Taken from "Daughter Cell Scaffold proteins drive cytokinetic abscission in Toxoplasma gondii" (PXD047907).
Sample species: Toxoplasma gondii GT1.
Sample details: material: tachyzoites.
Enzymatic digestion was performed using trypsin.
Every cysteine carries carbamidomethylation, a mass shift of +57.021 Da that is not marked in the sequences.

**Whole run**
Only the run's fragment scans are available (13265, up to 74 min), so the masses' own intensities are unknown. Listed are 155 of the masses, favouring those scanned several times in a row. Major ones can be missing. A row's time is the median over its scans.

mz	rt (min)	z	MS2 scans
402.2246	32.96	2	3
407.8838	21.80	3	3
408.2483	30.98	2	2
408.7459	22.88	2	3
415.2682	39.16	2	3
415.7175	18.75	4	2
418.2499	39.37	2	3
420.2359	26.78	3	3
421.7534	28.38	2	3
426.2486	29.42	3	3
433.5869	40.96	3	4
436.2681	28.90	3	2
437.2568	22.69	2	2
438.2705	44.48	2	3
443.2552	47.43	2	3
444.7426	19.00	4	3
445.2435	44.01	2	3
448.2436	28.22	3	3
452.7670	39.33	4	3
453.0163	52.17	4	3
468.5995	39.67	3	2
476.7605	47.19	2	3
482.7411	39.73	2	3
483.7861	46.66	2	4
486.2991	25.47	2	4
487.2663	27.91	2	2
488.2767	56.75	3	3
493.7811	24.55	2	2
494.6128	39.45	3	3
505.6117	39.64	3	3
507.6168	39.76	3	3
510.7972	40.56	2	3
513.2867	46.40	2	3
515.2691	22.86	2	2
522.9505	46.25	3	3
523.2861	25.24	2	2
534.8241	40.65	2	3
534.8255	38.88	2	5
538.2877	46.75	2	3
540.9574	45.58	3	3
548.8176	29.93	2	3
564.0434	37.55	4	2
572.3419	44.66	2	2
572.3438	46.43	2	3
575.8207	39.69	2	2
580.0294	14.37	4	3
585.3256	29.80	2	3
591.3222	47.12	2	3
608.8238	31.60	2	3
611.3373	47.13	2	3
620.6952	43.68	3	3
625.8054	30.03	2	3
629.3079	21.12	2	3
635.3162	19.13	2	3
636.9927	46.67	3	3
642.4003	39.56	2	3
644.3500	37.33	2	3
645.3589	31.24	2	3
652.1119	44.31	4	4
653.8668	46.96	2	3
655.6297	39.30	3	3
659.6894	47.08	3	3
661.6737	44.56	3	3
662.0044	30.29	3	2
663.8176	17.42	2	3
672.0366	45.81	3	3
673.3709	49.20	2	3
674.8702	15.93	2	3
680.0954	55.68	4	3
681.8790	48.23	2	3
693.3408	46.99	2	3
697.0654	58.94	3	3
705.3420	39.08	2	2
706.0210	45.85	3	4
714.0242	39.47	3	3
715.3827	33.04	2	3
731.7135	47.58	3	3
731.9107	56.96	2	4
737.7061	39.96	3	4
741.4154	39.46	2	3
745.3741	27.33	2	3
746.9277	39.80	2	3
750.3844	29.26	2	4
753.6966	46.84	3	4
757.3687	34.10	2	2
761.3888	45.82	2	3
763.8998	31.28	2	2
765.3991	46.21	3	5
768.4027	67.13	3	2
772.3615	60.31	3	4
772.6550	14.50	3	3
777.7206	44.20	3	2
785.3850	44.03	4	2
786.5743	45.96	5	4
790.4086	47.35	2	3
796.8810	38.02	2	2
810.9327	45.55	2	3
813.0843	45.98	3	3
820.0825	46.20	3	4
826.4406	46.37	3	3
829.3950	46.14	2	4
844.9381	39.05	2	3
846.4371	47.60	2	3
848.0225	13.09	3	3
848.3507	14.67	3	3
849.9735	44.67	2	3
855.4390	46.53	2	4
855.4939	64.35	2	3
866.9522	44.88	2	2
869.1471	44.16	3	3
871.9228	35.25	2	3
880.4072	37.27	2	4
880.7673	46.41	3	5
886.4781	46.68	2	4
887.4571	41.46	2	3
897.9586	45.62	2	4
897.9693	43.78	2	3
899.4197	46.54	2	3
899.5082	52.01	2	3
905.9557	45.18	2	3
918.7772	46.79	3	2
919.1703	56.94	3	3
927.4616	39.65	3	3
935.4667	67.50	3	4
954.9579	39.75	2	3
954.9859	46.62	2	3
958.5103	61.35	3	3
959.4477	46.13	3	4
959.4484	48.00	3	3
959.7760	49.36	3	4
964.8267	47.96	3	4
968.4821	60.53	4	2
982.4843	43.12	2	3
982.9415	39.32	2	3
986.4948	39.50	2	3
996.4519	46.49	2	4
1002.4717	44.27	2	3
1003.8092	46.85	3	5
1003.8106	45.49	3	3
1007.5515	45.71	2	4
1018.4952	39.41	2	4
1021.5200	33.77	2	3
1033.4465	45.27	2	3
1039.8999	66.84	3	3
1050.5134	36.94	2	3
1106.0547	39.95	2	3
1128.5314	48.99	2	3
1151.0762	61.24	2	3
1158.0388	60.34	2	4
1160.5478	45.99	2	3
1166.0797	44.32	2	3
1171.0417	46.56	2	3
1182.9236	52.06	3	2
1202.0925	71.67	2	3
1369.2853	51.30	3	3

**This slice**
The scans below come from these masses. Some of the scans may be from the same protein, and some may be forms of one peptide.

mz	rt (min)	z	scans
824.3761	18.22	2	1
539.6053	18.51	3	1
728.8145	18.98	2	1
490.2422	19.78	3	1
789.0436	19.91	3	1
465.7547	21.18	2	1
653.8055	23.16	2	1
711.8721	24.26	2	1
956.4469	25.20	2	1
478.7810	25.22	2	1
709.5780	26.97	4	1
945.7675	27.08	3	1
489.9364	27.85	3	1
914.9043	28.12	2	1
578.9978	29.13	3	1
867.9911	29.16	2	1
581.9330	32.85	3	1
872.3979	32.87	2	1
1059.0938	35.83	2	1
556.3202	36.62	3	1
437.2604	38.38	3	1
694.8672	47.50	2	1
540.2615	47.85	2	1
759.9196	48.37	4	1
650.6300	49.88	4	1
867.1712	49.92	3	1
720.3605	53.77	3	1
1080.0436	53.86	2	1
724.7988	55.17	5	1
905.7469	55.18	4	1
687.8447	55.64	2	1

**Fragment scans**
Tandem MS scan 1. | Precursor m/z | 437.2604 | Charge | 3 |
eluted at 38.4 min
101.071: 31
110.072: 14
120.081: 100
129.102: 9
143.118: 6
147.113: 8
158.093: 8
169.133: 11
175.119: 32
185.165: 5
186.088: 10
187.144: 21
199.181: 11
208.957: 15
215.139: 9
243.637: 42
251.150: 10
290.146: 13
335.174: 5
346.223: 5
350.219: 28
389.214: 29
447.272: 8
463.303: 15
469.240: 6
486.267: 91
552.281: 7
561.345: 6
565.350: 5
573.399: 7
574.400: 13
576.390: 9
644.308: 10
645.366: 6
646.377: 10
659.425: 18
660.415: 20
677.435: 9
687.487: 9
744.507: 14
First choice: LVHLLTFPVDR (0.99)
Source protein: Uncharacterized protein (TGGT1_240980, S7URE9)
Identified fragments: 120.081 [imm. F] | 486.267 [y(4)] | 243.637 [y(4)(2+)] | 175.119 [y(1)] | 389.214 [y(3)] | 350.219 [b(3)] | 187.144 [internal LT-CO] | 659.425 [b(6)-H2O] | 463.303 [b(4)] | 110.072 [imm. H] | 290.146 [y(2)] | 251.150 [internal HL] | 215.139 [internal LT] | 576.390 [b(5)] | 677.435 [b(6)] | 158.093 [y(1)-NH3] | 469.240 [y(4)-NH3] | 185.165 [a(2)]

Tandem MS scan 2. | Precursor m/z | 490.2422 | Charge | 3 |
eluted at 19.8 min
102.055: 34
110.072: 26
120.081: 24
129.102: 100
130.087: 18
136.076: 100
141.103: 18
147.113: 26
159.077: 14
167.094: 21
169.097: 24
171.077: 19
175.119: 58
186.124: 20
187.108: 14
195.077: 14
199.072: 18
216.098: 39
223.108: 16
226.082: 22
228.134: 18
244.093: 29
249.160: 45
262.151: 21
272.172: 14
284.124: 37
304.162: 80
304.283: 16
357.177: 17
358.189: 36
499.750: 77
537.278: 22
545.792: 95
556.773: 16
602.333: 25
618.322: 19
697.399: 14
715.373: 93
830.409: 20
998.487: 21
First choice: NELNPADPAKDER (0.99)
Source protein: Protein phosphatase methylesterase 1 (TGGT1_262140, A0A125YPW7)
Identified fragments: 715.373 [y(6)] | 304.162 [y(2)] | 499.750 [y(9)(2+)] | 175.119 [y(1)] | 216.098 [a(2)] | 284.124 [internal PAD] | 358.189 [y(6)(2+)] | 102.055 [imm. E] | 244.093 [b(2)] | 226.082 [b(2)-H2O] | 998.487 [y(9)] | 830.409 [y(7)] | 618.322 [y(5)] | 357.177 [b(3)] | 556.773 [y(10)(2+)]

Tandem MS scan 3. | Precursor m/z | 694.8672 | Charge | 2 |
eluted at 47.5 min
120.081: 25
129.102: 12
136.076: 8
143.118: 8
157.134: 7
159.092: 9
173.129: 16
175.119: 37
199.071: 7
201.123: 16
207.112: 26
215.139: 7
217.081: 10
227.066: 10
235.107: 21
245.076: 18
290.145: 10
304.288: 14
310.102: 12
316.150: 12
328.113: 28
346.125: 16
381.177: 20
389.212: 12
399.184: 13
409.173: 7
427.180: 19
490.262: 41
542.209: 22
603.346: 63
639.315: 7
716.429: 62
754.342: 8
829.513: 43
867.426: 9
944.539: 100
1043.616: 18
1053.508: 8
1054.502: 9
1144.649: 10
First choice: EDTVDLLLTVDR (0.99)
Source protein: Rhoptry protein ROP15 (TGGT1_211290, S7UKJ6)
Identified fragments: 944.539 [y(8)] | 603.346 [y(5)] | 716.429 [y(6)] | 829.513 [y(7)] | 490.262 [y(4)] | 175.119 [y(1)] | 328.113 [b(3)-H2O] | 542.209 [b(5)-H2O] | 427.180 [b(4)-H2O] | 245.076 [b(2)] | 1043.616 [y(9)] | 201.123 [internal TV] | 173.129 [internal TV-CO] | 346.125 [b(3)] | 316.150 [internal DTV] | 389.212 [y(3)] | 1144.649 [y(10)] | 227.066 [b(2)-H2O] | 217.081 [a(2)] | 290.145 [y(2)] | 215.139 [internal LT]

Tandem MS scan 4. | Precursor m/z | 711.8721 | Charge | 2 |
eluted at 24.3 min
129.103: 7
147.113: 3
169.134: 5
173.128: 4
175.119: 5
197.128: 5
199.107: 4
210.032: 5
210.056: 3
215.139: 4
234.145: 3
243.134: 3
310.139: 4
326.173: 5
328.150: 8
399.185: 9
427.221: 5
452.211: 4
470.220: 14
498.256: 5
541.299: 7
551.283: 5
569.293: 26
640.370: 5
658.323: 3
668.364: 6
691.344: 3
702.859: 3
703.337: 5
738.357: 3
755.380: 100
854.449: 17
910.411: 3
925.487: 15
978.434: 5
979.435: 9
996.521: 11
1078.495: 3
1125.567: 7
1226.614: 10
First choice: VPTEAAVPGGSAGPGR (0.99)
Source protein: Uncharacterized protein (TGGT1_240980, S7URE9)
Identified fragments: 755.380 [y(9)] | 569.293 [b(6)] | 854.449 [y(10)] | 925.487 [y(11)] | 996.521 [y(12)] | 1226.614 [y(14)] | 399.185 [internal PTEA] | 328.150 [internal PTE] | 1125.567 [y(13)] | 541.299 [a(6)] | 668.364 [b(7)] | 197.128 [b(2)] | 551.283 [b(6)-H2O] | 498.256 [b(5)] | 169.134 [a(2)] | 427.221 [b(4)] | 175.119 [y(1)] | 640.370 [a(7)] | 310.139 [internal PTE-H2O] | 199.107 [internal PT] | 658.323 [y(8)] | 738.357 [y(9)-NH3] | 702.859 [precursor-H2O(2+)]

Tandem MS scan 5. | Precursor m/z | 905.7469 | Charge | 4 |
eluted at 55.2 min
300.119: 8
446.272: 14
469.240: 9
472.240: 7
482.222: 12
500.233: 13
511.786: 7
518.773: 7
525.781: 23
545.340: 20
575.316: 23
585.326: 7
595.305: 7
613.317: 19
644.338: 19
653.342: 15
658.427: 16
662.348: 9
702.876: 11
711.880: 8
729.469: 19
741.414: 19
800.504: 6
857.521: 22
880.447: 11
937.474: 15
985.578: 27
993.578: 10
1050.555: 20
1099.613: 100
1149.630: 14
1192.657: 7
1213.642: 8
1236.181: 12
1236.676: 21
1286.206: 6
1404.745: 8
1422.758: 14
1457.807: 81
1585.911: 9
First choice: DKHDASLLGLVSSVPDSSILKPEFVGAGAALVAVTR (0.90)
Source protein: Rhoptry protein ROP15 (TGGT1_211290, S7UKJ6)
Identified fragments: 1099.613 [y(22)(2+)] | 1457.807 [y(15)] | 985.578 [y(11)] | 525.781 [b(10)(2+)] | 575.316 [b(11)(2+)] | 857.521 [y(9)] | 1236.676 [b(12)] | 1050.555 [b(10)] | 545.340 [y(5)] | 613.317 [internal PDSSIL] | 729.469 [y(7)] | 658.427 [y(6)] | 653.342 [b(13)-H2O(2+)] | 937.474 [b(9)] | 1422.758 [b(14)] | 446.272 [y(4)] | 1149.630 [b(11)] | 500.233 [internal PDSSI] | 1236.181 [y(25)(2+)] | 880.447 [b(8)] | 702.876 [b(14)-H2O(2+)] | 993.578 [y(20)(2+)] | 1585.911 [y(16)] | 469.240 [b(9)(2+)] | 662.348 [b(13)(2+)] | 1404.745 [b(14)-H2O] | 300.119 [internal PDS] | 711.880 [b(14)(2+)] | 1192.657 [y(24)(2+)] | 800.504 [y(8)]

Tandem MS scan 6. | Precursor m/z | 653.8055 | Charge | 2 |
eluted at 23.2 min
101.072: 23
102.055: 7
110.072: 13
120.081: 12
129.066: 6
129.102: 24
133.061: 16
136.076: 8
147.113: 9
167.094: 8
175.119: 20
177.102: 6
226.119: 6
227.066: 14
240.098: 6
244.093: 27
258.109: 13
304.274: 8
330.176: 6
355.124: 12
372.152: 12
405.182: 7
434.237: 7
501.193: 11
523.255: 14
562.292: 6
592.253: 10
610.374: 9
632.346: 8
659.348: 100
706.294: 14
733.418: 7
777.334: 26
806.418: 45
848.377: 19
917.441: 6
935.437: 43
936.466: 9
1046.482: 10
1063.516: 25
First choice: DQQEFPQTSAR (0.99)
Source protein: Rhoptry protein ROP15 (TGGT1_211290, S7UKJ6)
Identified fragments: 659.348 [y(6)] | 806.418 [y(7)] | 244.093 [b(2)] | 1063.516 [y(9)] | 101.072 [imm. Q] | 175.119 [y(1)] | 227.066 [b(2)-NH3] | 523.255 [y(9)-H2O(2+)] | 258.109 [internal QE] | 120.081 [imm. F] | 372.152 [b(3)] | 355.124 [b(3)-NH3] | 501.193 [b(4)] | 434.237 [y(4)] | 102.055 [imm. E] | 330.176 [y(6)(2+)] | 240.098 [internal QE-H2O] | 562.292 [y(5)] | 917.441 [y(8)-H2O] | 226.119 [internal PQ]

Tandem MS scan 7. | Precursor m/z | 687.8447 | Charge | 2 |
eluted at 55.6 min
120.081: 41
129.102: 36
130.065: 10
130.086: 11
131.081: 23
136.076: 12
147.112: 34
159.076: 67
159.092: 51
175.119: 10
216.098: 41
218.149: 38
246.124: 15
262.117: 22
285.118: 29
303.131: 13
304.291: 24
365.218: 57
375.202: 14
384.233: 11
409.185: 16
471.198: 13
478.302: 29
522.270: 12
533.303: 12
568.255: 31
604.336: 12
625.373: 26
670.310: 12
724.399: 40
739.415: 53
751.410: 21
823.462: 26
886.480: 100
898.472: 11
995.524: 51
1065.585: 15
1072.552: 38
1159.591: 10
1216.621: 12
First choice: TGGSWFNFLFAK (0.99)
Source protein: Uncharacterized protein (TGGT1_240980, S7URE9)
Identified fragments: 886.480 [y(7)] | 159.076 [b(2)] | 365.218 [y(3)] | 739.415 [y(6)] | 159.092 [imm. W] | 120.081 [imm. F] | 216.098 [b(3)] | 1072.552 [y(8)] | 218.149 [y(2)] | 129.102 [y(1)-H2O] | 147.112 [y(1)] | 478.302 [y(4)] | 285.118 [b(4)-H2O] | 625.373 [y(5)] | 131.081 [a(2)] | 262.117 [internal FN] | 409.185 [internal FNF] | 375.202 [internal NFL] | 303.131 [b(4)] | 471.198 [b(5)-H2O] | 1216.621 [y(10)] | 522.270 [internal FNFL] | 130.086 [y(1)-NH3] | 1159.591 [y(9)]

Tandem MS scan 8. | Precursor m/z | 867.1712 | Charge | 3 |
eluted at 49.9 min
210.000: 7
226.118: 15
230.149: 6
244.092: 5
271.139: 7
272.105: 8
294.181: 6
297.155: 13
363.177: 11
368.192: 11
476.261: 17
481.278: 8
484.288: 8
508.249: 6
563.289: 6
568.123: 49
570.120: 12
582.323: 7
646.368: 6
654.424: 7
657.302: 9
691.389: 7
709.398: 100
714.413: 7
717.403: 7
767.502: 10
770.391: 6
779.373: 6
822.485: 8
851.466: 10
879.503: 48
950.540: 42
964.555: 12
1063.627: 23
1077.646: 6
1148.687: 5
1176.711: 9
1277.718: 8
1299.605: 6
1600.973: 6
First choice: MSAPQAAITKPLTILLAGIPGAHISK (0.90)
Source protein: Rhoptry protein ROP15 (TGGT1_211290, S7UKJ6)
Identified fragments: 709.398 [y(7)] | 879.503 [y(9)] | 950.540 [y(10)] | 1063.627 [y(11)] | 476.261 [internal PGAHI] | 226.118 [internal PQ] | 297.155 [internal APQ] | 368.192 [internal APQA] | 363.177 [internal PGAH] | 657.302 [b(7)] | 1176.711 [y(12)] | 481.278 [internal PQAAI] | 822.485 [y(8)] | 272.105 [b(3)-H2O] | 484.288 [y(4)] | 691.389 [y(7)-H2O] | 271.139 [internal QAA] | 582.323 [internal PQAAIT] | 770.391 [b(8)] | 1600.973 [y(16)] | 230.149 [internal TK]

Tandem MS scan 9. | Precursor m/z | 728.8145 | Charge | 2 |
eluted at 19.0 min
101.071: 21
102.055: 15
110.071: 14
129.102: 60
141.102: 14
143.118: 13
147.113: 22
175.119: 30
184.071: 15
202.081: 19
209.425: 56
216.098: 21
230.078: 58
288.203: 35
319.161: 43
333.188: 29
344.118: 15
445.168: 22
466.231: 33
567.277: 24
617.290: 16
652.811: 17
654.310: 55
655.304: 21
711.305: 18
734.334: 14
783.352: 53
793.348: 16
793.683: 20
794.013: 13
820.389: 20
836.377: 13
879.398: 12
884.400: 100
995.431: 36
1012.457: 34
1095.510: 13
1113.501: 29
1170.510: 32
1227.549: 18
First choice: NDNTQTESTFGDK (0.99)
Source protein: Uncharacterized protein (TGGT1_240980, S7URE9)
Identified fragments: 884.400 [y(8)] | 129.102 [y(1)-H2O] | 230.078 [b(2)] | 654.310 [y(6)] | 783.352 [y(7)] | 319.161 [y(3)] | 995.431 [y(9)-NH3] | 1012.457 [y(9)] | 466.231 [y(4)] | 1113.501 [y(10)] | 567.277 [y(5)] | 445.168 [b(4)] | 147.113 [y(1)] | 216.098 [internal NT] | 101.071 [imm. Q] | 202.081 [a(2)] | 1227.549 [y(11)] | 102.055 [imm. E] | 344.118 [b(3)]

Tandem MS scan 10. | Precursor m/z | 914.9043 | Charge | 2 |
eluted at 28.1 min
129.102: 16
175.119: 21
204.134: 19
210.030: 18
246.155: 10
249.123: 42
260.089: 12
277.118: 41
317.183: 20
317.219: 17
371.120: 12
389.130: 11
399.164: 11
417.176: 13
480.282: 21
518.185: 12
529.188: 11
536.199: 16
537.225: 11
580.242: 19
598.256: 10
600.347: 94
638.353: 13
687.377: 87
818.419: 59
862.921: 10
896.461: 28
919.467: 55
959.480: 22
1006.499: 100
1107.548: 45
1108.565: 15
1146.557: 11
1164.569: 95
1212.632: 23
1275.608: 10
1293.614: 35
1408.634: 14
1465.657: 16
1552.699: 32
First choice: FESGDEGTSTMSPSVAAR (0.99)
Source protein: Toxofilin (TGGT1_214080, A0A125YQJ5)
Identified fragments: 1006.499 [y(10)] | 1164.569 [y(12)] | 600.347 [y(6)] | 687.377 [y(7)] | 818.419 [y(8)] | 919.467 [y(9)] | 1107.548 [y(11)] | 249.123 [a(2)] | 277.118 [b(2)] | 1293.614 [y(13)] | 1552.699 [y(16)] | 175.119 [y(1)] | 1465.657 [y(15)] | 536.199 [b(5)] | 1408.634 [y(14)] | 518.185 [b(5)-H2O] | 260.089 [internal SGD] | 389.130 [internal ESGD] | 1146.557 [y(12)-H2O] | 1275.608 [y(13)-H2O] | 246.155 [y(2)]

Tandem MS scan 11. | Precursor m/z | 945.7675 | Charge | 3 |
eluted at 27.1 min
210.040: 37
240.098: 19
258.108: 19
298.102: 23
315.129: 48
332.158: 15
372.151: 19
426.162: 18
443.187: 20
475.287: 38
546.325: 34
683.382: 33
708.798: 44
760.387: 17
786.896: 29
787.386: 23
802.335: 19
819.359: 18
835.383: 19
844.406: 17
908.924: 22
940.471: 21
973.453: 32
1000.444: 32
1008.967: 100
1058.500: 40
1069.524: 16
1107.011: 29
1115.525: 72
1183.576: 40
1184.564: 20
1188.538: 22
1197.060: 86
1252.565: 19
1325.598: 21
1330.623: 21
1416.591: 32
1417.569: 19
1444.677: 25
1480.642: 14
First choice: ANEQYNVAEEDKNFNEEQHASQLK (0.99)
Source protein: Toxofilin (TGGT1_214080, A0A125YQJ5)
Identified fragments: 1008.967 [y(17)(2+)] | 1197.060 [y(20)(2+)] | 1115.525 [y(19)(2+)] | 315.129 [b(3)] | 1058.500 [y(18)(2+)] | 1183.576 [y(10)] | 475.287 [y(4)] | 546.325 [y(5)] | 683.382 [y(6)] | 1000.444 [y(17)-NH3(2+)] | 973.453 [y(16)(2+)] | 786.896 [y(13)(2+)] | 1107.011 [y(19)-NH3(2+)] | 1444.677 [y(12)] | 298.102 [b(3)-NH3] | 1188.538 [y(20)-NH3(2+)] | 908.924 [y(15)(2+)] | 940.471 [y(8)] | 1330.623 [y(11)] | 1325.598 [y(22)(2+)] | 443.187 [b(4)] | 240.098 [internal EQ-H2O] | 1252.565 [y(21)-NH3(2+)] | 802.335 [b(7)-NH3] | 258.108 [internal EQ] | 372.151 [internal NEQ] | 819.359 [b(7)] | 426.162 [b(4)-NH3] | 844.406 [y(14)(2+)] | 1069.524 [y(9)]

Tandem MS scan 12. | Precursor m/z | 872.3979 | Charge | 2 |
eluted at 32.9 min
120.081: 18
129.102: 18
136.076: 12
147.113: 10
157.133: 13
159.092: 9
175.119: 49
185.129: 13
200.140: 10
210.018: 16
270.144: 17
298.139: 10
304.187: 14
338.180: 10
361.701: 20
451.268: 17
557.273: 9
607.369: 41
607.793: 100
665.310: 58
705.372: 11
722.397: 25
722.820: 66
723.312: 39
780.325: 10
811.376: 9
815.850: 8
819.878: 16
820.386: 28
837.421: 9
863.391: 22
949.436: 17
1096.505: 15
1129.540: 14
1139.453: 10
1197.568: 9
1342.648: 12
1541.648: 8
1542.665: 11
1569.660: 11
First choice: LADDDTFEDDRLYR (0.99)
Source protein: Rhoptry protein ROP15 (TGGT1_211290, S7UKJ6)
Identified fragments: 607.793 [y(9)(2+)] | 722.820 [y(11)(2+)] | 665.310 [y(10)(2+)] | 175.119 [y(1)] | 607.369 [y(4)] | 820.386 [y(6)-NH3] | 722.397 [y(5)] | 863.391 [precursor-H2O(2+)] | 120.081 [imm. F] | 949.436 [y(7)-NH3] | 451.268 [y(3)] | 1096.505 [y(8)-NH3] | 157.133 [a(2)] | 185.129 [b(2)] | 136.076 [imm. Y] | 705.372 [y(5)-NH3] | 1569.660 [b(13)] | 780.325 [y(12)(2+)] | 338.180 [y(2)] | 837.421 [y(6)] | 1197.568 [y(9)-NH3] | 557.273 [y(8)(2+)] | 815.850 [y(13)(2+)] | 1541.648 [y(12)-H2O]

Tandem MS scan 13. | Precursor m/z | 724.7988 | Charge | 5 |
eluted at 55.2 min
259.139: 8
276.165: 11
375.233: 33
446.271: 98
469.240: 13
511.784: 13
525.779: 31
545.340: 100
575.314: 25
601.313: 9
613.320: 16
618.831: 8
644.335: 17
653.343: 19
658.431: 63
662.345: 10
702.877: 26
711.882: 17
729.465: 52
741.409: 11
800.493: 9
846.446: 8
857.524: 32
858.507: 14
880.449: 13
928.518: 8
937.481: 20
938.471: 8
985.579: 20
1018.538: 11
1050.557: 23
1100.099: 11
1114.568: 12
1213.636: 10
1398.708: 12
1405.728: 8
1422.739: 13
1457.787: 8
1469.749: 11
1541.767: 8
Same neutral mass as scan 5, in a different charge state and at about the same time. Shared peaks include that scan's y(4), y(5), y(6), y(7), y(8), y(9), y(11) and y(15).
First choice: DKHDASLLGLVSSVPDSSILKPEFVGAGAALVAVTR (0.90)
Source protein: Rhoptry protein ROP15 (TGGT1_211290, S7UKJ6)
Identified fragments: 545.340 [y(5)] | 446.271 [y(4)] | 658.431 [y(6)] | 729.465 [y(7)] | 375.233 [y(3)] | 857.524 [y(9)] | 525.779 [b(10)(2+)] | 702.877 [b(14)-H2O(2+)] | 575.314 [b(11)(2+)] | 1050.557 [b(10)] | 985.579 [y(11)] | 937.481 [b(9)] | 653.343 [b(13)-H2O(2+)] | 711.882 [b(14)(2+)] | 613.320 [internal PDSSIL] | 1422.739 [b(14)] | 469.240 [b(9)(2+)] | 880.449 [b(8)] | 276.165 [y(2)] | 662.345 [b(13)(2+)] | 800.493 [y(8)] | 1405.728 [b(14)-NH3] | 1457.787 [y(15)] | 259.139 [y(2)-NH3] | 618.831 [b(12)(2+)]

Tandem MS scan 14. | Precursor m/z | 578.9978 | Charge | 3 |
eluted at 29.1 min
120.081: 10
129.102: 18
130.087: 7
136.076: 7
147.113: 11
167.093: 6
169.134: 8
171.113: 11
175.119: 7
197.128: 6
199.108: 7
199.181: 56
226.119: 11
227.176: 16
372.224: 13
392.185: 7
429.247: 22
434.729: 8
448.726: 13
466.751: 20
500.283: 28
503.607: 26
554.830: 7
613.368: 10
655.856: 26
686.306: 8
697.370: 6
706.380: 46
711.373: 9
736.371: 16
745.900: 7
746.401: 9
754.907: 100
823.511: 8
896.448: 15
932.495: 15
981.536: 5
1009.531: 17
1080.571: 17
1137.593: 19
First choice: ILPTSDREPLIAGPQK (0.99)
Source protein: Rhoptry protein ROP15 (TGGT1_211290, S7UKJ6)
Identified fragments: 754.907 [y(14)(2+)] | 199.181 [a(2)] | 706.380 [y(13)(2+)] | 500.283 [y(5)] | 655.856 [y(12)(2+)] | 503.607 [y(14)(3+)] | 429.247 [y(4)] | 129.102 [y(1)-H2O] | 1009.531 [b(9)] | 227.176 [b(2)] | 372.224 [y(3)] | 147.113 [y(1)] | 171.113 [internal PT-CO] | 226.119 [internal PQ] | 613.368 [y(6)] | 746.401 [y(14)-NH3(2+)] | 686.306 [internal PTSDRE] | 823.511 [y(8)] | 130.087 [y(1)-NH3] | 199.108 [internal PT] | 745.900 [y(14)-H2O(2+)] | 554.830 [y(10)(2+)] | 697.370 [y(13)-H2O(2+)] | 981.536 [a(9)]

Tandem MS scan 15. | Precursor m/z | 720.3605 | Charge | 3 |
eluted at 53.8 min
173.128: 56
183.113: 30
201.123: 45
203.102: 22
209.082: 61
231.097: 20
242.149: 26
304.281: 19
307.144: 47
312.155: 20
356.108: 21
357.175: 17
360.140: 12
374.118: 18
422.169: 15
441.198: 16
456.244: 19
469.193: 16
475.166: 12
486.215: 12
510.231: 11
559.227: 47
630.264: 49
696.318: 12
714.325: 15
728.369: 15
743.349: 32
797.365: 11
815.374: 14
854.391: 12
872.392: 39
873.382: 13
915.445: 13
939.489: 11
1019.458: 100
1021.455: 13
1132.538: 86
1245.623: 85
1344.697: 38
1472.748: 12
First choice: VTEEDLQVLLFEIAHDCK (0.99)
Source protein: Rhoptry protein ROP15 (TGGT1_211290, S7UKJ6)
Identified fragments: 1019.458 [y(8)] | 1132.538 [y(9)] | 1245.623 [y(10)] | 173.128 [a(2)] | 630.264 [y(5)] | 559.227 [y(4)] | 307.144 [y(2)] | 201.123 [b(2)] | 872.392 [y(7)] | 1344.697 [y(11)] | 743.349 [y(6)] | 183.113 [b(2)-H2O] | 242.149 [internal LQ] | 203.102 [internal TE-CO] | 356.108 [internal EED-H2O] | 312.155 [b(3)-H2O] | 231.097 [internal TE] | 456.244 [internal DLQV] | 374.118 [internal EED] | 357.175 [internal DLQ] | 441.198 [b(4)-H2O] | 728.369 [y(12)-NH3(2+)] | 422.169 [y(3)] | 815.374 [b(7)] | 475.166 [internal TEED] | 486.215 [internal EDLQ] | 360.140 [internal TEE] | 1472.748 [y(12)] | 510.231 [y(8)(2+)] | 797.365 [b(7)-H2O]

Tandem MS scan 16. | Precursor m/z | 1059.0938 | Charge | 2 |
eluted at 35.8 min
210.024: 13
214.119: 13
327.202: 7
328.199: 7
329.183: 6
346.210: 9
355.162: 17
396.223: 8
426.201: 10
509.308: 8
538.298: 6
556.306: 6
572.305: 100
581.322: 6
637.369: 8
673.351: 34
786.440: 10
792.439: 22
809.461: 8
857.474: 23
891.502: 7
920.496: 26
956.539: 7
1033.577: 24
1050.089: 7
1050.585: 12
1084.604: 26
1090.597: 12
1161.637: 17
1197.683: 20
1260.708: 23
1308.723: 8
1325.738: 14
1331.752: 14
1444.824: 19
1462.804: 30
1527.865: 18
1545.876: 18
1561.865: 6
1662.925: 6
First choice: AAALQTVHQLGAVALTPEQAK (0.99)
Source protein: Toxofilin (TGGT1_214080, A0A125YQJ5)
Identified fragments: 572.305 [y(5)] | 673.351 [y(6)] | 1462.804 [y(14)] | 920.496 [b(9)] | 1084.604 [y(11)] | 1033.577 [b(10)] | 857.474 [y(8)] | 1260.708 [b(13)] | 792.439 [b(8)] | 1197.683 [y(12)] | 1444.824 [b(15)] | 1527.865 [b(16)-H2O] | 1545.876 [b(16)] | 1161.637 [b(12)] | 355.162 [internal PEQ] | 1331.752 [b(14)] | 1325.738 [y(13)] | 214.119 [b(3)] | 1090.597 [b(11)] | 1050.585 [precursor-NH3(2+)] | 426.201 [internal PEQA] | 786.440 [y(7)] | 346.210 [y(3)] | 637.369 [b(7)-H2O] | 1308.723 [y(13)-NH3] | 327.202 [b(4)] | 328.199 [y(3)-H2O] | 956.539 [y(9)] | 1050.089 [precursor-H2O(2+)] | 329.183 [y(3)-NH3] | 1561.865 [y(15)] | 581.322 [b(12)(2+)] | 1662.925 [y(16)] | 538.298 [b(6)-H2O] | 556.306 [b(6)]

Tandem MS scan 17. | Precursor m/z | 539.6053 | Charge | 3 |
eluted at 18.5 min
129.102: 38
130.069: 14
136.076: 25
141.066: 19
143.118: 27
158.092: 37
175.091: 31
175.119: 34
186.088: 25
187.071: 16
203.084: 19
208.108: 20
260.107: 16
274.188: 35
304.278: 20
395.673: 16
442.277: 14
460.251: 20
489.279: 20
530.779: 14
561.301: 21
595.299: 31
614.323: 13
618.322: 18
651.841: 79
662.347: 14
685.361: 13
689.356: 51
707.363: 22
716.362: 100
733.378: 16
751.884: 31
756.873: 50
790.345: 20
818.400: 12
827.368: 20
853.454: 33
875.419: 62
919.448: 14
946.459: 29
First choice: NAELNRGEATTGEVR (0.99)
Source protein: Uncharacterized protein (TGGT1_240980, S7URE9)
Identified fragments: 716.362 [y(13)(2+)] | 651.841 [y(12)(2+)] | 158.092 [a(2)] | 274.188 [y(2)] | 175.119 [y(1)] | 595.299 [y(11)(2+)] | 751.884 [y(14)(2+)] | 186.088 [b(2)] | 707.363 [y(13)-H2O(2+)] | 561.301 [y(5)] | 460.251 [y(4)] | 187.071 [internal GE] | 733.378 [y(7)] | 919.448 [y(9)] | 662.347 [y(6)]

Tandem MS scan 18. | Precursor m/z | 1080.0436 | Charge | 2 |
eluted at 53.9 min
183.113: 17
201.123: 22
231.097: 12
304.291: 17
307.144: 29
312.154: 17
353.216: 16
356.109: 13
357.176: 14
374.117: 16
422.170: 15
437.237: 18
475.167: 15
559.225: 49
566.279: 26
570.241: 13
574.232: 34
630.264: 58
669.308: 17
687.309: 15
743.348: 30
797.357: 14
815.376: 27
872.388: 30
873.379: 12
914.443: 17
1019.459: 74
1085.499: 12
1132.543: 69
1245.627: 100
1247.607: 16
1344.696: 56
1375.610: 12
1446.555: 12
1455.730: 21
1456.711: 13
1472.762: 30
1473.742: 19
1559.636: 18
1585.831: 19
Same neutral mass as scan 15, at another charge and at about the same time. The peaks in common include scan 15's y(5), y(6), y(7), y(8), y(9), y(10), y(11) and y(12).
First choice: VTEEDLQVLLFEIAHDCK (0.99)
Source protein: Rhoptry protein ROP15 (TGGT1_211290, S7UKJ6)
Identified fragments: 1245.627 [y(10)] | 1019.459 [y(8)] | 1132.543 [y(9)] | 630.264 [y(5)] | 1344.696 [y(11)] | 559.225 [y(4)] | 574.232 [b(5)] | 1472.762 [y(12)] | 872.388 [y(7)] | 743.348 [y(6)] | 307.144 [y(2)] | 815.376 [b(7)] | 201.123 [b(2)] | 1455.730 [y(12)-NH3] | 1585.831 [y(13)] | 669.308 [b(6)-H2O] | 914.443 [b(8)] | 312.154 [b(3)-H2O] | 183.113 [b(2)-H2O] | 374.117 [internal EED] | 422.170 [y(3)] | 475.167 [internal TEED] | 687.309 [b(6)] | 357.176 [internal DLQ] | 797.357 [b(7)-H2O] | 356.109 [internal EED-H2O] | 231.097 [internal TE]

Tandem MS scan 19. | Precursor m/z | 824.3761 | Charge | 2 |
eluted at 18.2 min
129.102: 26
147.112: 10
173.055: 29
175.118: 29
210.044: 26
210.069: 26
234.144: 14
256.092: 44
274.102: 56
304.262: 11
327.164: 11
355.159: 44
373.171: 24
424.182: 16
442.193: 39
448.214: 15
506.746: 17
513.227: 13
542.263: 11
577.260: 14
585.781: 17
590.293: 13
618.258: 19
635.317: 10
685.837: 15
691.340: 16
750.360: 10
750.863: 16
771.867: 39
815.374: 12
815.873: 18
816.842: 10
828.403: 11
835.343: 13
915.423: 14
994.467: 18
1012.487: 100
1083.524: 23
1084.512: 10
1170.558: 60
First choice: AVLEERDEEEGSER (0.90)
Source protein: Protein phosphatase methylesterase 1 (TGGT1_262140, A0A125YPW7)
Identified fragments: 175.118 [y(1)] | 618.258 [y(10)(2+)] | 815.873 [precursor-H2O(2+) iso1] | 448.214 [y(4)] | 577.260 [y(5)] | 835.343 [y(7)] | 815.374 [precursor-H2O(2+)]

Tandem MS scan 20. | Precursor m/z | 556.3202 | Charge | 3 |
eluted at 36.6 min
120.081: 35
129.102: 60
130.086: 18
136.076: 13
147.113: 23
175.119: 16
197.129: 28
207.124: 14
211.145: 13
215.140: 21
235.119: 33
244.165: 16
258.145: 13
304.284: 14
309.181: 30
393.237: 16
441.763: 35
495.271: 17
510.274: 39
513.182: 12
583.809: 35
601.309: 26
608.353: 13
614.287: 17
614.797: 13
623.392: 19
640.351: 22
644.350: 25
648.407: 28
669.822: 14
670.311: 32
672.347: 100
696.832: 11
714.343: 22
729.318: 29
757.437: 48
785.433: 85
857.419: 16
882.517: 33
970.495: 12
First choice: RPFEAAIPHFILQK (0.99)
Source protein: Rhoptry protein ROP15 (TGGT1_211290, S7UKJ6)
Identified fragments: 672.347 [b(6)] | 785.433 [b(7)] | 129.102 [y(1)-H2O] | 757.437 [a(7)] | 510.274 [b(9)(2+)] | 583.809 [b(10)(2+)] | 441.763 [y(7)(2+)] | 120.081 [imm. F] | 235.119 [internal PH] | 882.517 [y(7)] | 648.407 [y(5)] | 601.309 [b(5)] | 644.350 [a(6)] | 147.113 [y(1)] | 640.351 [b(11)(2+)] | 130.086 [y(1)-NH3] | 495.271 [internal IPHF] | 393.237 [y(6)(2+)] | 207.124 [internal PH-CO] | 258.145 [y(2)-NH3] | 608.353 [internal PHFIL] | 211.145 [internal IP]

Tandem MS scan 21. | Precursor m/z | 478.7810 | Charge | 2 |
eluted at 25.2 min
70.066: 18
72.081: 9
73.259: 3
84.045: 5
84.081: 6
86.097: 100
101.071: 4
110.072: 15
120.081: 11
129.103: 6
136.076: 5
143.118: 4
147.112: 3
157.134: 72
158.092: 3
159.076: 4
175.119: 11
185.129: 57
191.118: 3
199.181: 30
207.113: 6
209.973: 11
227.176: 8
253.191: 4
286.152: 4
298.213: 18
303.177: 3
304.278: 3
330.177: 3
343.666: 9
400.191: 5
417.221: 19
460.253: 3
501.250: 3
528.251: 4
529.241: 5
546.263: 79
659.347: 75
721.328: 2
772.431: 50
First choice: ALLIENQR (0.99)
Source protein: Toxofilin (TGGT1_214080, A0A125YQJ5)
Identified fragments: 86.097 [imm. L/I] | 546.263 [y(4)] | 659.347 [y(5)] | 157.134 [a(2)] | 185.129 [b(2)] | 772.431 [y(6)] | 199.181 [internal LL-CO] | 417.221 [y(3)] | 298.213 [b(3)] | 175.119 [y(1)] | 227.176 [internal LL] | 84.045 [imm. E-H2O] | 529.241 [y(4)-NH3] | 400.191 [y(3)-NH3] | 528.251 [y(4)-H2O] | 101.071 [imm. Q] | 286.152 [y(2)-NH3] | 158.092 [y(1)-NH3] | 303.177 [y(2)] | 330.177 [y(5)(2+)]

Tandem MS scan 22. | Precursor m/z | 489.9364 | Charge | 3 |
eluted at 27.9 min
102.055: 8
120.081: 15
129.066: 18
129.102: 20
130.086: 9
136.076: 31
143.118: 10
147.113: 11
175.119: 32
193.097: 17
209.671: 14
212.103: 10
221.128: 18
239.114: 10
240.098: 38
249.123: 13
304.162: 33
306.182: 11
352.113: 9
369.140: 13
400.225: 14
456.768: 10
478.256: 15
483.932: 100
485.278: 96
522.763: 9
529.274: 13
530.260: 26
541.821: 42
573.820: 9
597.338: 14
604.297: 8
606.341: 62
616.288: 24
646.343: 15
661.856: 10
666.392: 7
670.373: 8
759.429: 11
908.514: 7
First choice: QQELGLLRPEER (0.99)
Source protein: Toxofilin (TGGT1_214080, A0A125YQJ5)
Identified fragments: 483.932 [precursor-H2O(3+)] | 485.278 [y(8)(2+)] | 606.341 [y(10)(2+)] | 541.821 [y(9)(2+)] | 240.098 [b(2)-NH3] | 304.162 [y(2)] | 175.119 [y(1)] | 530.260 [y(4)] | 597.338 [y(10)-H2O(2+)] | 400.225 [y(6)(2+)] | 369.140 [b(3)-NH3] | 661.856 [y(11)-NH3(2+)] | 456.768 [y(7)(2+)] | 239.114 [b(2)-H2O] | 573.820 [b(10)-H2O(2+)] | 670.373 [y(11)(2+)] | 102.055 [imm. E]

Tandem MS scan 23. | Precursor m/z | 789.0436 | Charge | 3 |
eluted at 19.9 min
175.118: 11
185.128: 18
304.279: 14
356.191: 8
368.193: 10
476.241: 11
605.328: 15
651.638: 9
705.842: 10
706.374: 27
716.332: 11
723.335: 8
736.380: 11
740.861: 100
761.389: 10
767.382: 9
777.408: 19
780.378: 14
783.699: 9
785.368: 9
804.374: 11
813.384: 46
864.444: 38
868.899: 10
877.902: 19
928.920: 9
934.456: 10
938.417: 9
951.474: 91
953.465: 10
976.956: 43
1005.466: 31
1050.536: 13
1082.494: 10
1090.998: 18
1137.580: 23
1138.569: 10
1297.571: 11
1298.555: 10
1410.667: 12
First choice: LAGNGPTEGSAGSESVSSATSENKK (0.99)
Source protein: Uncharacterized protein (TGGT1_240980, S7URE9)
Identified fragments: 951.474 [y(9)] | 813.384 [y(17)(2+)] | 976.956 [y(20)(2+)] | 864.444 [y(8)] | 1005.466 [y(21)(2+)] | 706.374 [y(6)] | 1137.580 [y(11)] | 877.902 [y(18)(2+)] | 777.408 [y(7)] | 1090.998 [y(23)(2+)] | 185.128 [b(2)] | 605.328 [y(5)] | 1050.536 [y(10)] | 1410.667 [y(14)] | 804.374 [y(17)-H2O(2+)] | 1297.571 [b(15)-H2O] | 476.241 [y(9)(2+)] | 868.899 [y(18)-H2O(2+)] | 1298.555 [b(15)-NH3] | 705.842 [y(14)(2+)] | 934.456 [y(9)-NH3] | 938.417 [b(11)-NH3] | 356.191 [b(4)] | 723.335 [b(8)-NH3]

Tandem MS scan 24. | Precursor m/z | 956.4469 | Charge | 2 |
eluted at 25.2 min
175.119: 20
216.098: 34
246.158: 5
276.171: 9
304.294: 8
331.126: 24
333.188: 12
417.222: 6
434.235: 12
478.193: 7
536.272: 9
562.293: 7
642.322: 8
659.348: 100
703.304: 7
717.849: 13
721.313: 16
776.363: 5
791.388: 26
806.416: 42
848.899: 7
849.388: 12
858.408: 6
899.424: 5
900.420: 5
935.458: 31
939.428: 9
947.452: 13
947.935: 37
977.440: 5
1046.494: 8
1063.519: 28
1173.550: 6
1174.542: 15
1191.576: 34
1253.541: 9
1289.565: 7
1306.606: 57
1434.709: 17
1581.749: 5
Relative to scan 6, the neutral mass is about 605.28 Da heavier. Shared peaks include that scan's y(1), y(4), y(5), y(6), y(7) and y(9). Shifted by that mass: scan 6's b(3) to 977.440 (b(8) here).
First choice: NTDFKDQQEFPQTSAR (0.99)
Source protein: Rhoptry protein ROP15 (TGGT1_211290, S7UKJ6)
Identified fragments: 659.348 [y(6)] | 1306.606 [y(11)] | 806.416 [y(7)] | 947.935 [precursor-NH3(2+)] | 216.098 [b(2)] | 1191.576 [y(10)] | 935.458 [y(8)] | 1063.519 [y(9)] | 791.388 [y(13)(2+)] | 331.126 [b(3)] | 175.119 [y(1)] | 1434.709 [y(12)] | 721.313 [b(6)] | 1174.542 [y(10)-NH3] | 947.452 [precursor-H2O(2+)] | 717.849 [y(12)(2+)] | 333.188 [y(3)] | 434.235 [y(4)] | 1253.541 [b(10)] | 276.171 [internal FK] | 642.322 [y(6)-NH3] | 1046.494 [y(9)-NH3] | 562.293 [y(5)] | 848.899 [y(14)(2+)] | 1289.565 [y(11)-NH3] | 478.193 [b(4)] | 703.304 [b(6)-H2O] | 1173.550 [y(10)-H2O] | 1581.749 [y(13)] | 246.158 [y(2)] | 977.440 [b(8)] | 899.424 [y(15)(2+)]

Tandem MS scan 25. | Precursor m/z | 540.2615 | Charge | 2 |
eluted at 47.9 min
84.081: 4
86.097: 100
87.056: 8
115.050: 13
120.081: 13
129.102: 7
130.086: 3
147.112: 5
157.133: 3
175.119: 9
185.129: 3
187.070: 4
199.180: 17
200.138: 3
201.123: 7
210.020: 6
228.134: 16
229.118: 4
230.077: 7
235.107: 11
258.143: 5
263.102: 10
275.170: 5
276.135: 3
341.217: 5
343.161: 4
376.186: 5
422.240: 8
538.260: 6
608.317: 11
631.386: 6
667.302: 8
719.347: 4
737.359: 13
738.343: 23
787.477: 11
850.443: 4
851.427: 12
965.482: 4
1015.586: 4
First choice: NDLAKSM(ox)ER (0.70) / anything else (0.30)
Source protein: Transmembrane protein (TGGT1_233220, S7WJB9), if the peptide is right
Identified fragments: 86.097 [imm. L/I] | 737.359 [y(6)] | 175.119 [y(1)] | 87.056 [a(1)] | 230.077 [b(2)] | 84.081 [imm. K-NH3] | 850.443 [y(7)] | 343.161 [b(3)] | 719.347 [y(6)-H2O]

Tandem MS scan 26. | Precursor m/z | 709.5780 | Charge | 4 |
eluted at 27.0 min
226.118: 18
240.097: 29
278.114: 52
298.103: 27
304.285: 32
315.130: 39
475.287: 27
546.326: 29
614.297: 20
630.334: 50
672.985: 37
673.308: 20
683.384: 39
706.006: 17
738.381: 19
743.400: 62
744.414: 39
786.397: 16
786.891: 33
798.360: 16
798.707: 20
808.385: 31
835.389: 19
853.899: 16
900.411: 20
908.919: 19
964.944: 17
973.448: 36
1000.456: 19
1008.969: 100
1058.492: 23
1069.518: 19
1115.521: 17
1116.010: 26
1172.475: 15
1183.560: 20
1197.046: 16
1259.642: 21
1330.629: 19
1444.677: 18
The same neutral mass as scan 11, at another charge and at about the same time. Shared peaks include scan 11's y(12), y(13)(2+), y(15)(2+), y(16)(2+), y(17)(2+), y(18)(2+), y(19)(2+) and y(20)(2+).
First choice: ANEQYNVAEEDKNFNEEQHASQLK (0.99)
Source protein: Toxofilin (TGGT1_214080, A0A125YQJ5)
Identified fragments: 1008.969 [y(17)(2+)] | 278.114 [internal YN] | 683.384 [y(6)] | 315.130 [b(3)] | 672.985 [y(17)(3+)] | 973.448 [y(16)(2+)] | 786.891 [y(13)(2+)] | 546.326 [y(5)] | 298.103 [b(3)-NH3] | 475.287 [y(4)] | 1058.492 [y(18)(2+)] | 1183.560 [y(10)] | 900.411 [y(15)-NH3(2+)] | 835.389 [y(14)-H2O(2+)] | 1000.456 [y(17)-NH3(2+)] | 908.919 [y(15)(2+)] | 1330.629 [y(11)] | 1069.518 [y(9)] | 1444.677 [y(12)] | 706.006 [y(18)(3+)] | 964.944 [y(16)-NH3(2+)] | 1115.521 [y(19)(2+)] | 798.360 [y(20)(3+)] | 1197.046 [y(20)(2+)] | 1172.475 [b(20)-NH3(2+)]

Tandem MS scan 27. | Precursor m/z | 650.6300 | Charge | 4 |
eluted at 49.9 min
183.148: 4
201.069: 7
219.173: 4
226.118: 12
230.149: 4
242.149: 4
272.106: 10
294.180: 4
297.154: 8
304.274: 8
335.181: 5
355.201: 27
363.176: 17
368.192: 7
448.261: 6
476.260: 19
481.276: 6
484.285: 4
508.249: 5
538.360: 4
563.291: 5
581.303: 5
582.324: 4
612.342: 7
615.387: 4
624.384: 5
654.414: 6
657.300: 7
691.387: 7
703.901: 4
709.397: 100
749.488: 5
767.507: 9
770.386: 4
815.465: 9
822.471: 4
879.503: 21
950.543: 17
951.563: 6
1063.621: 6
Same neutral mass as scan 8, at another charge and at about the same time. Recurring here: scan 8's b(7), b(8), y(4), y(7), y(8), y(9), y(10) and y(11).
First choice: MSAPQAAITKPLTILLAGIPGAHISK (0.90)
Source protein: Rhoptry protein ROP15 (TGGT1_211290, S7UKJ6)
Identified fragments: 709.397 [y(7)] | 355.201 [y(7)(2+)] | 879.503 [y(9)] | 476.260 [internal PGAHI] | 950.543 [y(10)] | 363.176 [internal PGAH] | 226.118 [internal PQ] | 272.106 [b(3)-H2O] | 297.154 [internal APQ] | 368.192 [internal APQA] | 657.300 [b(7)] | 691.387 [y(7)-H2O] | 201.069 [b(2)-H2O] | 612.342 [y(6)] | 1063.621 [y(11)] | 481.276 [internal PQAAI] | 563.291 [internal PGAHIS] | 230.149 [internal TK] | 242.149 [internal LAG] | 822.471 [y(8)] | 582.324 [internal PQAAIT] | 770.386 [b(8)] | 484.285 [y(4)] | 538.360 [internal PLTIL]

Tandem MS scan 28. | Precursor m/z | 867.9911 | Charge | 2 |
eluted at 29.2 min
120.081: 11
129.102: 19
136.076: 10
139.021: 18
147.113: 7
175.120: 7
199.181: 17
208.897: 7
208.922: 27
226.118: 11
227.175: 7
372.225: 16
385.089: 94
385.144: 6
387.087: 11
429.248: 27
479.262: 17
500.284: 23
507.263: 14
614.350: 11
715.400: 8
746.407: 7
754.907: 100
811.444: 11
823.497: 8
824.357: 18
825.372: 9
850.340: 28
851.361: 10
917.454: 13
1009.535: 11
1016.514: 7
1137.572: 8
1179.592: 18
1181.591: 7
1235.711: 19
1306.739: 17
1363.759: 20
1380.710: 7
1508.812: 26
Same neutral mass as scan 14, at another charge and at about the same time. Shared peaks include scan 14's b(2), b(9), y(1), y(3), y(4), y(5), y(8) and y(14)(2+).
First choice: ILPTSDREPLIAGPQK (0.99)
Source protein: Rhoptry protein ROP15 (TGGT1_211290, S7UKJ6)
Identified fragments: 754.907 [y(14)(2+)] | 429.248 [y(4)] | 1508.812 [y(14)] | 500.284 [y(5)] | 1363.759 [b(13)] | 129.102 [y(1)-H2O] | 1235.711 [b(11)] | 1306.739 [b(12)] | 199.181 [a(2)] | 372.225 [y(3)] | 226.118 [internal PQ] | 1009.535 [b(9)] | 811.444 [y(15)(2+)] | 823.497 [y(8)] | 147.113 [y(1)] | 227.175 [b(2)]

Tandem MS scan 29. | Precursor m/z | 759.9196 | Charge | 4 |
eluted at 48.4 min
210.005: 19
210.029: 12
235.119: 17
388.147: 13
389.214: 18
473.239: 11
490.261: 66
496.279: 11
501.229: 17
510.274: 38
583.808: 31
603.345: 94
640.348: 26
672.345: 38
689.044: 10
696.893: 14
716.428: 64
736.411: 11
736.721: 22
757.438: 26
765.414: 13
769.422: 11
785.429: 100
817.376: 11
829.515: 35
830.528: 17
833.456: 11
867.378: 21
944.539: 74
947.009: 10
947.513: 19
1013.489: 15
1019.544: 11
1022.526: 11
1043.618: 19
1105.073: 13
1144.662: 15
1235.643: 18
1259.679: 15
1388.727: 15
Relative to scan 20, this peptide measures about 1369.71 Da heavier. The peaks in common include scan 20's b(6), b(7), b(9)(2+), b(10)(2+) and b(11)(2+).
First choice: RPFEAAIPHFILQKEDTVDLLLTVDR (0.99)
Source protein: Rhoptry protein ROP15 (TGGT1_211290, S7UKJ6)
Identified fragments: 785.429 [b(7)] | 603.345 [y(5)] | 944.539 [y(8)] | 490.261 [y(4)] | 716.428 [y(6)] | 510.274 [b(9)(2+)] | 672.345 [b(6)] | 829.515 [y(7)] | 583.808 [b(10)(2+)] | 757.438 [a(7)] | 640.348 [b(11)(2+)] | 736.721 [b(19)(3+)] | 947.513 [b(16)(2+) iso1] | 389.214 [y(3)] | 501.229 [internal QKED] | 235.119 [internal PH] | 1388.727 [y(12)] | 1144.662 [y(10)] | 1259.679 [y(11)] | 696.893 [b(12)(2+)] | 736.411 [internal PHFILQ] | 473.239 [y(4)-NH3] | 1019.544 [b(9)] | 947.009 [b(16)(2+)]

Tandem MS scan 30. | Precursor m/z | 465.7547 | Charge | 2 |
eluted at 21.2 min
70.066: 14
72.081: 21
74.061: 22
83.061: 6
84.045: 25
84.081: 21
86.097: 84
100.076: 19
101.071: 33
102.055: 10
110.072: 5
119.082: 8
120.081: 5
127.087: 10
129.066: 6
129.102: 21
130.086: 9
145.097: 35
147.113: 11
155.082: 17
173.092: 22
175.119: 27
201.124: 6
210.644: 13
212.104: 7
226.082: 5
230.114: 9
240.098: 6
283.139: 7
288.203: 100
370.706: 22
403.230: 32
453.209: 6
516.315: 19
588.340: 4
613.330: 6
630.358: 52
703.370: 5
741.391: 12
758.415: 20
First choice: ATQNLDLR (0.99)
Source protein: Toxofilin (TGGT1_214080, A0A125YQJ5)
Identified fragments: 288.203 [y(2)] | 86.097 [imm. L/I] | 630.358 [y(5)] | 145.097 [a(2)] | 101.071 [imm. Q] | 403.230 [y(3)] | 175.119 [y(1)] | 84.045 [imm. Q-NH3] | 370.706 [y(6)-H2O(2+)] | 74.061 [imm. T] | 173.092 [b(2)] | 758.415 [y(6)] | 516.315 [y(4)] | 155.082 [b(2)-H2O] | 741.391 [y(6)-NH3] | 230.114 [internal TQ] | 212.104 [internal TQ-H2O] | 283.139 [b(3)-H2O] | 613.330 [y(5)-NH3]

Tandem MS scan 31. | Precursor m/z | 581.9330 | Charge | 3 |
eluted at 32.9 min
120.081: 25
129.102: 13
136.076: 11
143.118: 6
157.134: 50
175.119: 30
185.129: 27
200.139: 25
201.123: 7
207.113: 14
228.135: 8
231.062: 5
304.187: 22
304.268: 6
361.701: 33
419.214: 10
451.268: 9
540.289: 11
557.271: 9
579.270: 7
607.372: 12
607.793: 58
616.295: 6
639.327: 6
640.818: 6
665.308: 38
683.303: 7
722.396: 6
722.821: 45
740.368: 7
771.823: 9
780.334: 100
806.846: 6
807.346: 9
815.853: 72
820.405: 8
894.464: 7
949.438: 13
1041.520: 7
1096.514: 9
The same neutral mass as scan 12, in a different charge state and at about the same time. Shared peaks include that scan's y(4), y(5), y(8)(2+), y(9)(2+), y(10)(2+), y(11)(2+), y(12)(2+) and y(13)(2+).
First choice: LADDDTFEDDRLYR (0.99)
Source protein: Rhoptry protein ROP15 (TGGT1_211290, S7UKJ6)
Identified fragments: 780.334 [y(12)(2+)] | 815.853 [y(13)(2+)] | 607.793 [y(9)(2+)] | 157.134 [a(2)] | 722.821 [y(11)(2+)] | 665.308 [y(10)(2+)] | 361.701 [y(5)(2+)] | 175.119 [y(1)] | 185.129 [b(2)] | 120.081 [imm. F] | 304.187 [y(4)(2+)] | 949.438 [y(7)-NH3] | 607.372 [y(4)] | 136.076 [imm. Y] | 419.214 [y(6)(2+)] | 557.271 [y(8)(2+)] | 807.346 [y(13)-NH3(2+)] | 1096.514 [y(8)-NH3] | 451.268 [y(3)] | 771.823 [y(12)-NH3(2+)] | 806.846 [y(13)-H2O(2+)] | 722.396 [y(5)] | 231.062 [internal DD]

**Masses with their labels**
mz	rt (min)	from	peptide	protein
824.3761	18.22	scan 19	AVLEERDEEEGSER	Protein phosphatase methylesterase 1 (A0A125YPW7)
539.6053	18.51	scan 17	NAELNRGEATTGEVR	Uncharacterized protein (S7URE9)
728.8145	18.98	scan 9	NDNTQTESTFGDK	Uncharacterized protein (S7URE9)
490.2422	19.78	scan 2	NELNPADPAKDER	Protein phosphatase methylesterase 1 (A0A125YPW7)
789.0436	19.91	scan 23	LAGNGPTEGSAGSESVSSATSENKK	Uncharacterized protein (S7URE9)
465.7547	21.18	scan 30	ATQNLDLR	Toxofilin (A0A125YQJ5)
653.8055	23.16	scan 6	DQQEFPQTSAR	Rhoptry protein ROP15 (S7UKJ6)
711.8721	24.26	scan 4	VPTEAAVPGGSAGPGR	Uncharacterized protein (S7URE9)
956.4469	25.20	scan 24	NTDFKDQQEFPQTSAR	Rhoptry protein ROP15 (S7UKJ6)
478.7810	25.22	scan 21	ALLIENQR	Toxofilin (A0A125YQJ5)
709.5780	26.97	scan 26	ANEQYNVAEEDKNFNEEQHASQLK	Toxofilin (A0A125YQJ5)
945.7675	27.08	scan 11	ANEQYNVAEEDKNFNEEQHASQLK	Toxofilin (A0A125YQJ5)
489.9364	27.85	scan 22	QQELGLLRPEER	Toxofilin (A0A125YQJ5)
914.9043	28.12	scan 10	FESGDEGTSTMSPSVAAR	Toxofilin (A0A125YQJ5)
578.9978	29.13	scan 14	ILPTSDREPLIAGPQK	Rhoptry protein ROP15 (S7UKJ6)
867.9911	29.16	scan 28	ILPTSDREPLIAGPQK	Rhoptry protein ROP15 (S7UKJ6)
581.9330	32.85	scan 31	LADDDTFEDDRLYR	Rhoptry protein ROP15 (S7UKJ6)
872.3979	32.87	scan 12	LADDDTFEDDRLYR	Rhoptry protein ROP15 (S7UKJ6)
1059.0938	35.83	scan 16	AAALQTVHQLGAVALTPEQAK	Toxofilin (A0A125YQJ5)
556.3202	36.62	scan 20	RPFEAAIPHFILQK	Rhoptry protein ROP15 (S7UKJ6)
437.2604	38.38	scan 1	LVHLLTFPVDR	Uncharacterized protein (S7URE9)
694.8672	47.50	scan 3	EDTVDLLLTVDR	Rhoptry protein ROP15 (S7UKJ6)
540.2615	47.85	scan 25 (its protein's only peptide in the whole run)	NDLAKSM(ox)ER (uncertain)	Transmembrane protein (S7WJB9), if the peptide is right (rests on one peptide)
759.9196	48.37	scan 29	RPFEAAIPHFILQKEDTVDLLLTVDR	Rhoptry protein ROP15 (S7UKJ6)
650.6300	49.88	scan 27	MSAPQAAITKPLTILLAGIPGAHISK	Rhoptry protein ROP15 (S7UKJ6)
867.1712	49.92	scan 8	MSAPQAAITKPLTILLAGIPGAHISK	Rhoptry protein ROP15 (S7UKJ6)
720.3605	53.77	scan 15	VTEEDLQVLLFEIAHDCK	Rhoptry protein ROP15 (S7UKJ6)
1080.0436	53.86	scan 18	VTEEDLQVLLFEIAHDCK	Rhoptry protein ROP15 (S7UKJ6)
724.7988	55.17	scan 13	DKHDASLLGLVSSVPDSSILKPEFVGAGAALVAVTR	Rhoptry protein ROP15 (S7UKJ6)
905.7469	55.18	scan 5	DKHDASLLGLVSSVPDSSILKPEFVGAGAALVAVTR	Rhoptry protein ROP15 (S7UKJ6)
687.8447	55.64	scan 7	TGGSWFNFLFAK	Uncharacterized protein (S7URE9)

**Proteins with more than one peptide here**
- Scans 1, 4, 7, 9, 17 and 23: 6 peptides of Uncharacterized protein (TGGT1_240980, S7URE9). These scans cover residues 72-83, 363-373, 436-451, 603-627, 834-848 and 1048-1060 of its 1420 residues.
- Scans 2 and 19: 2 peptides of Protein phosphatase methylesterase 1 (TGGT1_262140, A0A125YPW7). These scans cover residues 36-49 and 60-72 of its 452 residues.
- Scans 3, 5, 6, 8, 12, 13, 14, 15, 18, 20, 24, 27, 28, 29 and 31: 10 peptides of Rhoptry protein ROP15 (TGGT1_211290, S7UKJ6). These scans cover residues 77-112, 147-248 and 277-290 of its 333 residues.
- Scans 10, 11, 16, 21, 22, 26 and 30: 6 peptides of Toxofilin (TGGT1_214080, A0A125YQJ5). These scans cover residues 51-80, 88-108, 118-125, 154-161 and 214-237 of its 245 residues.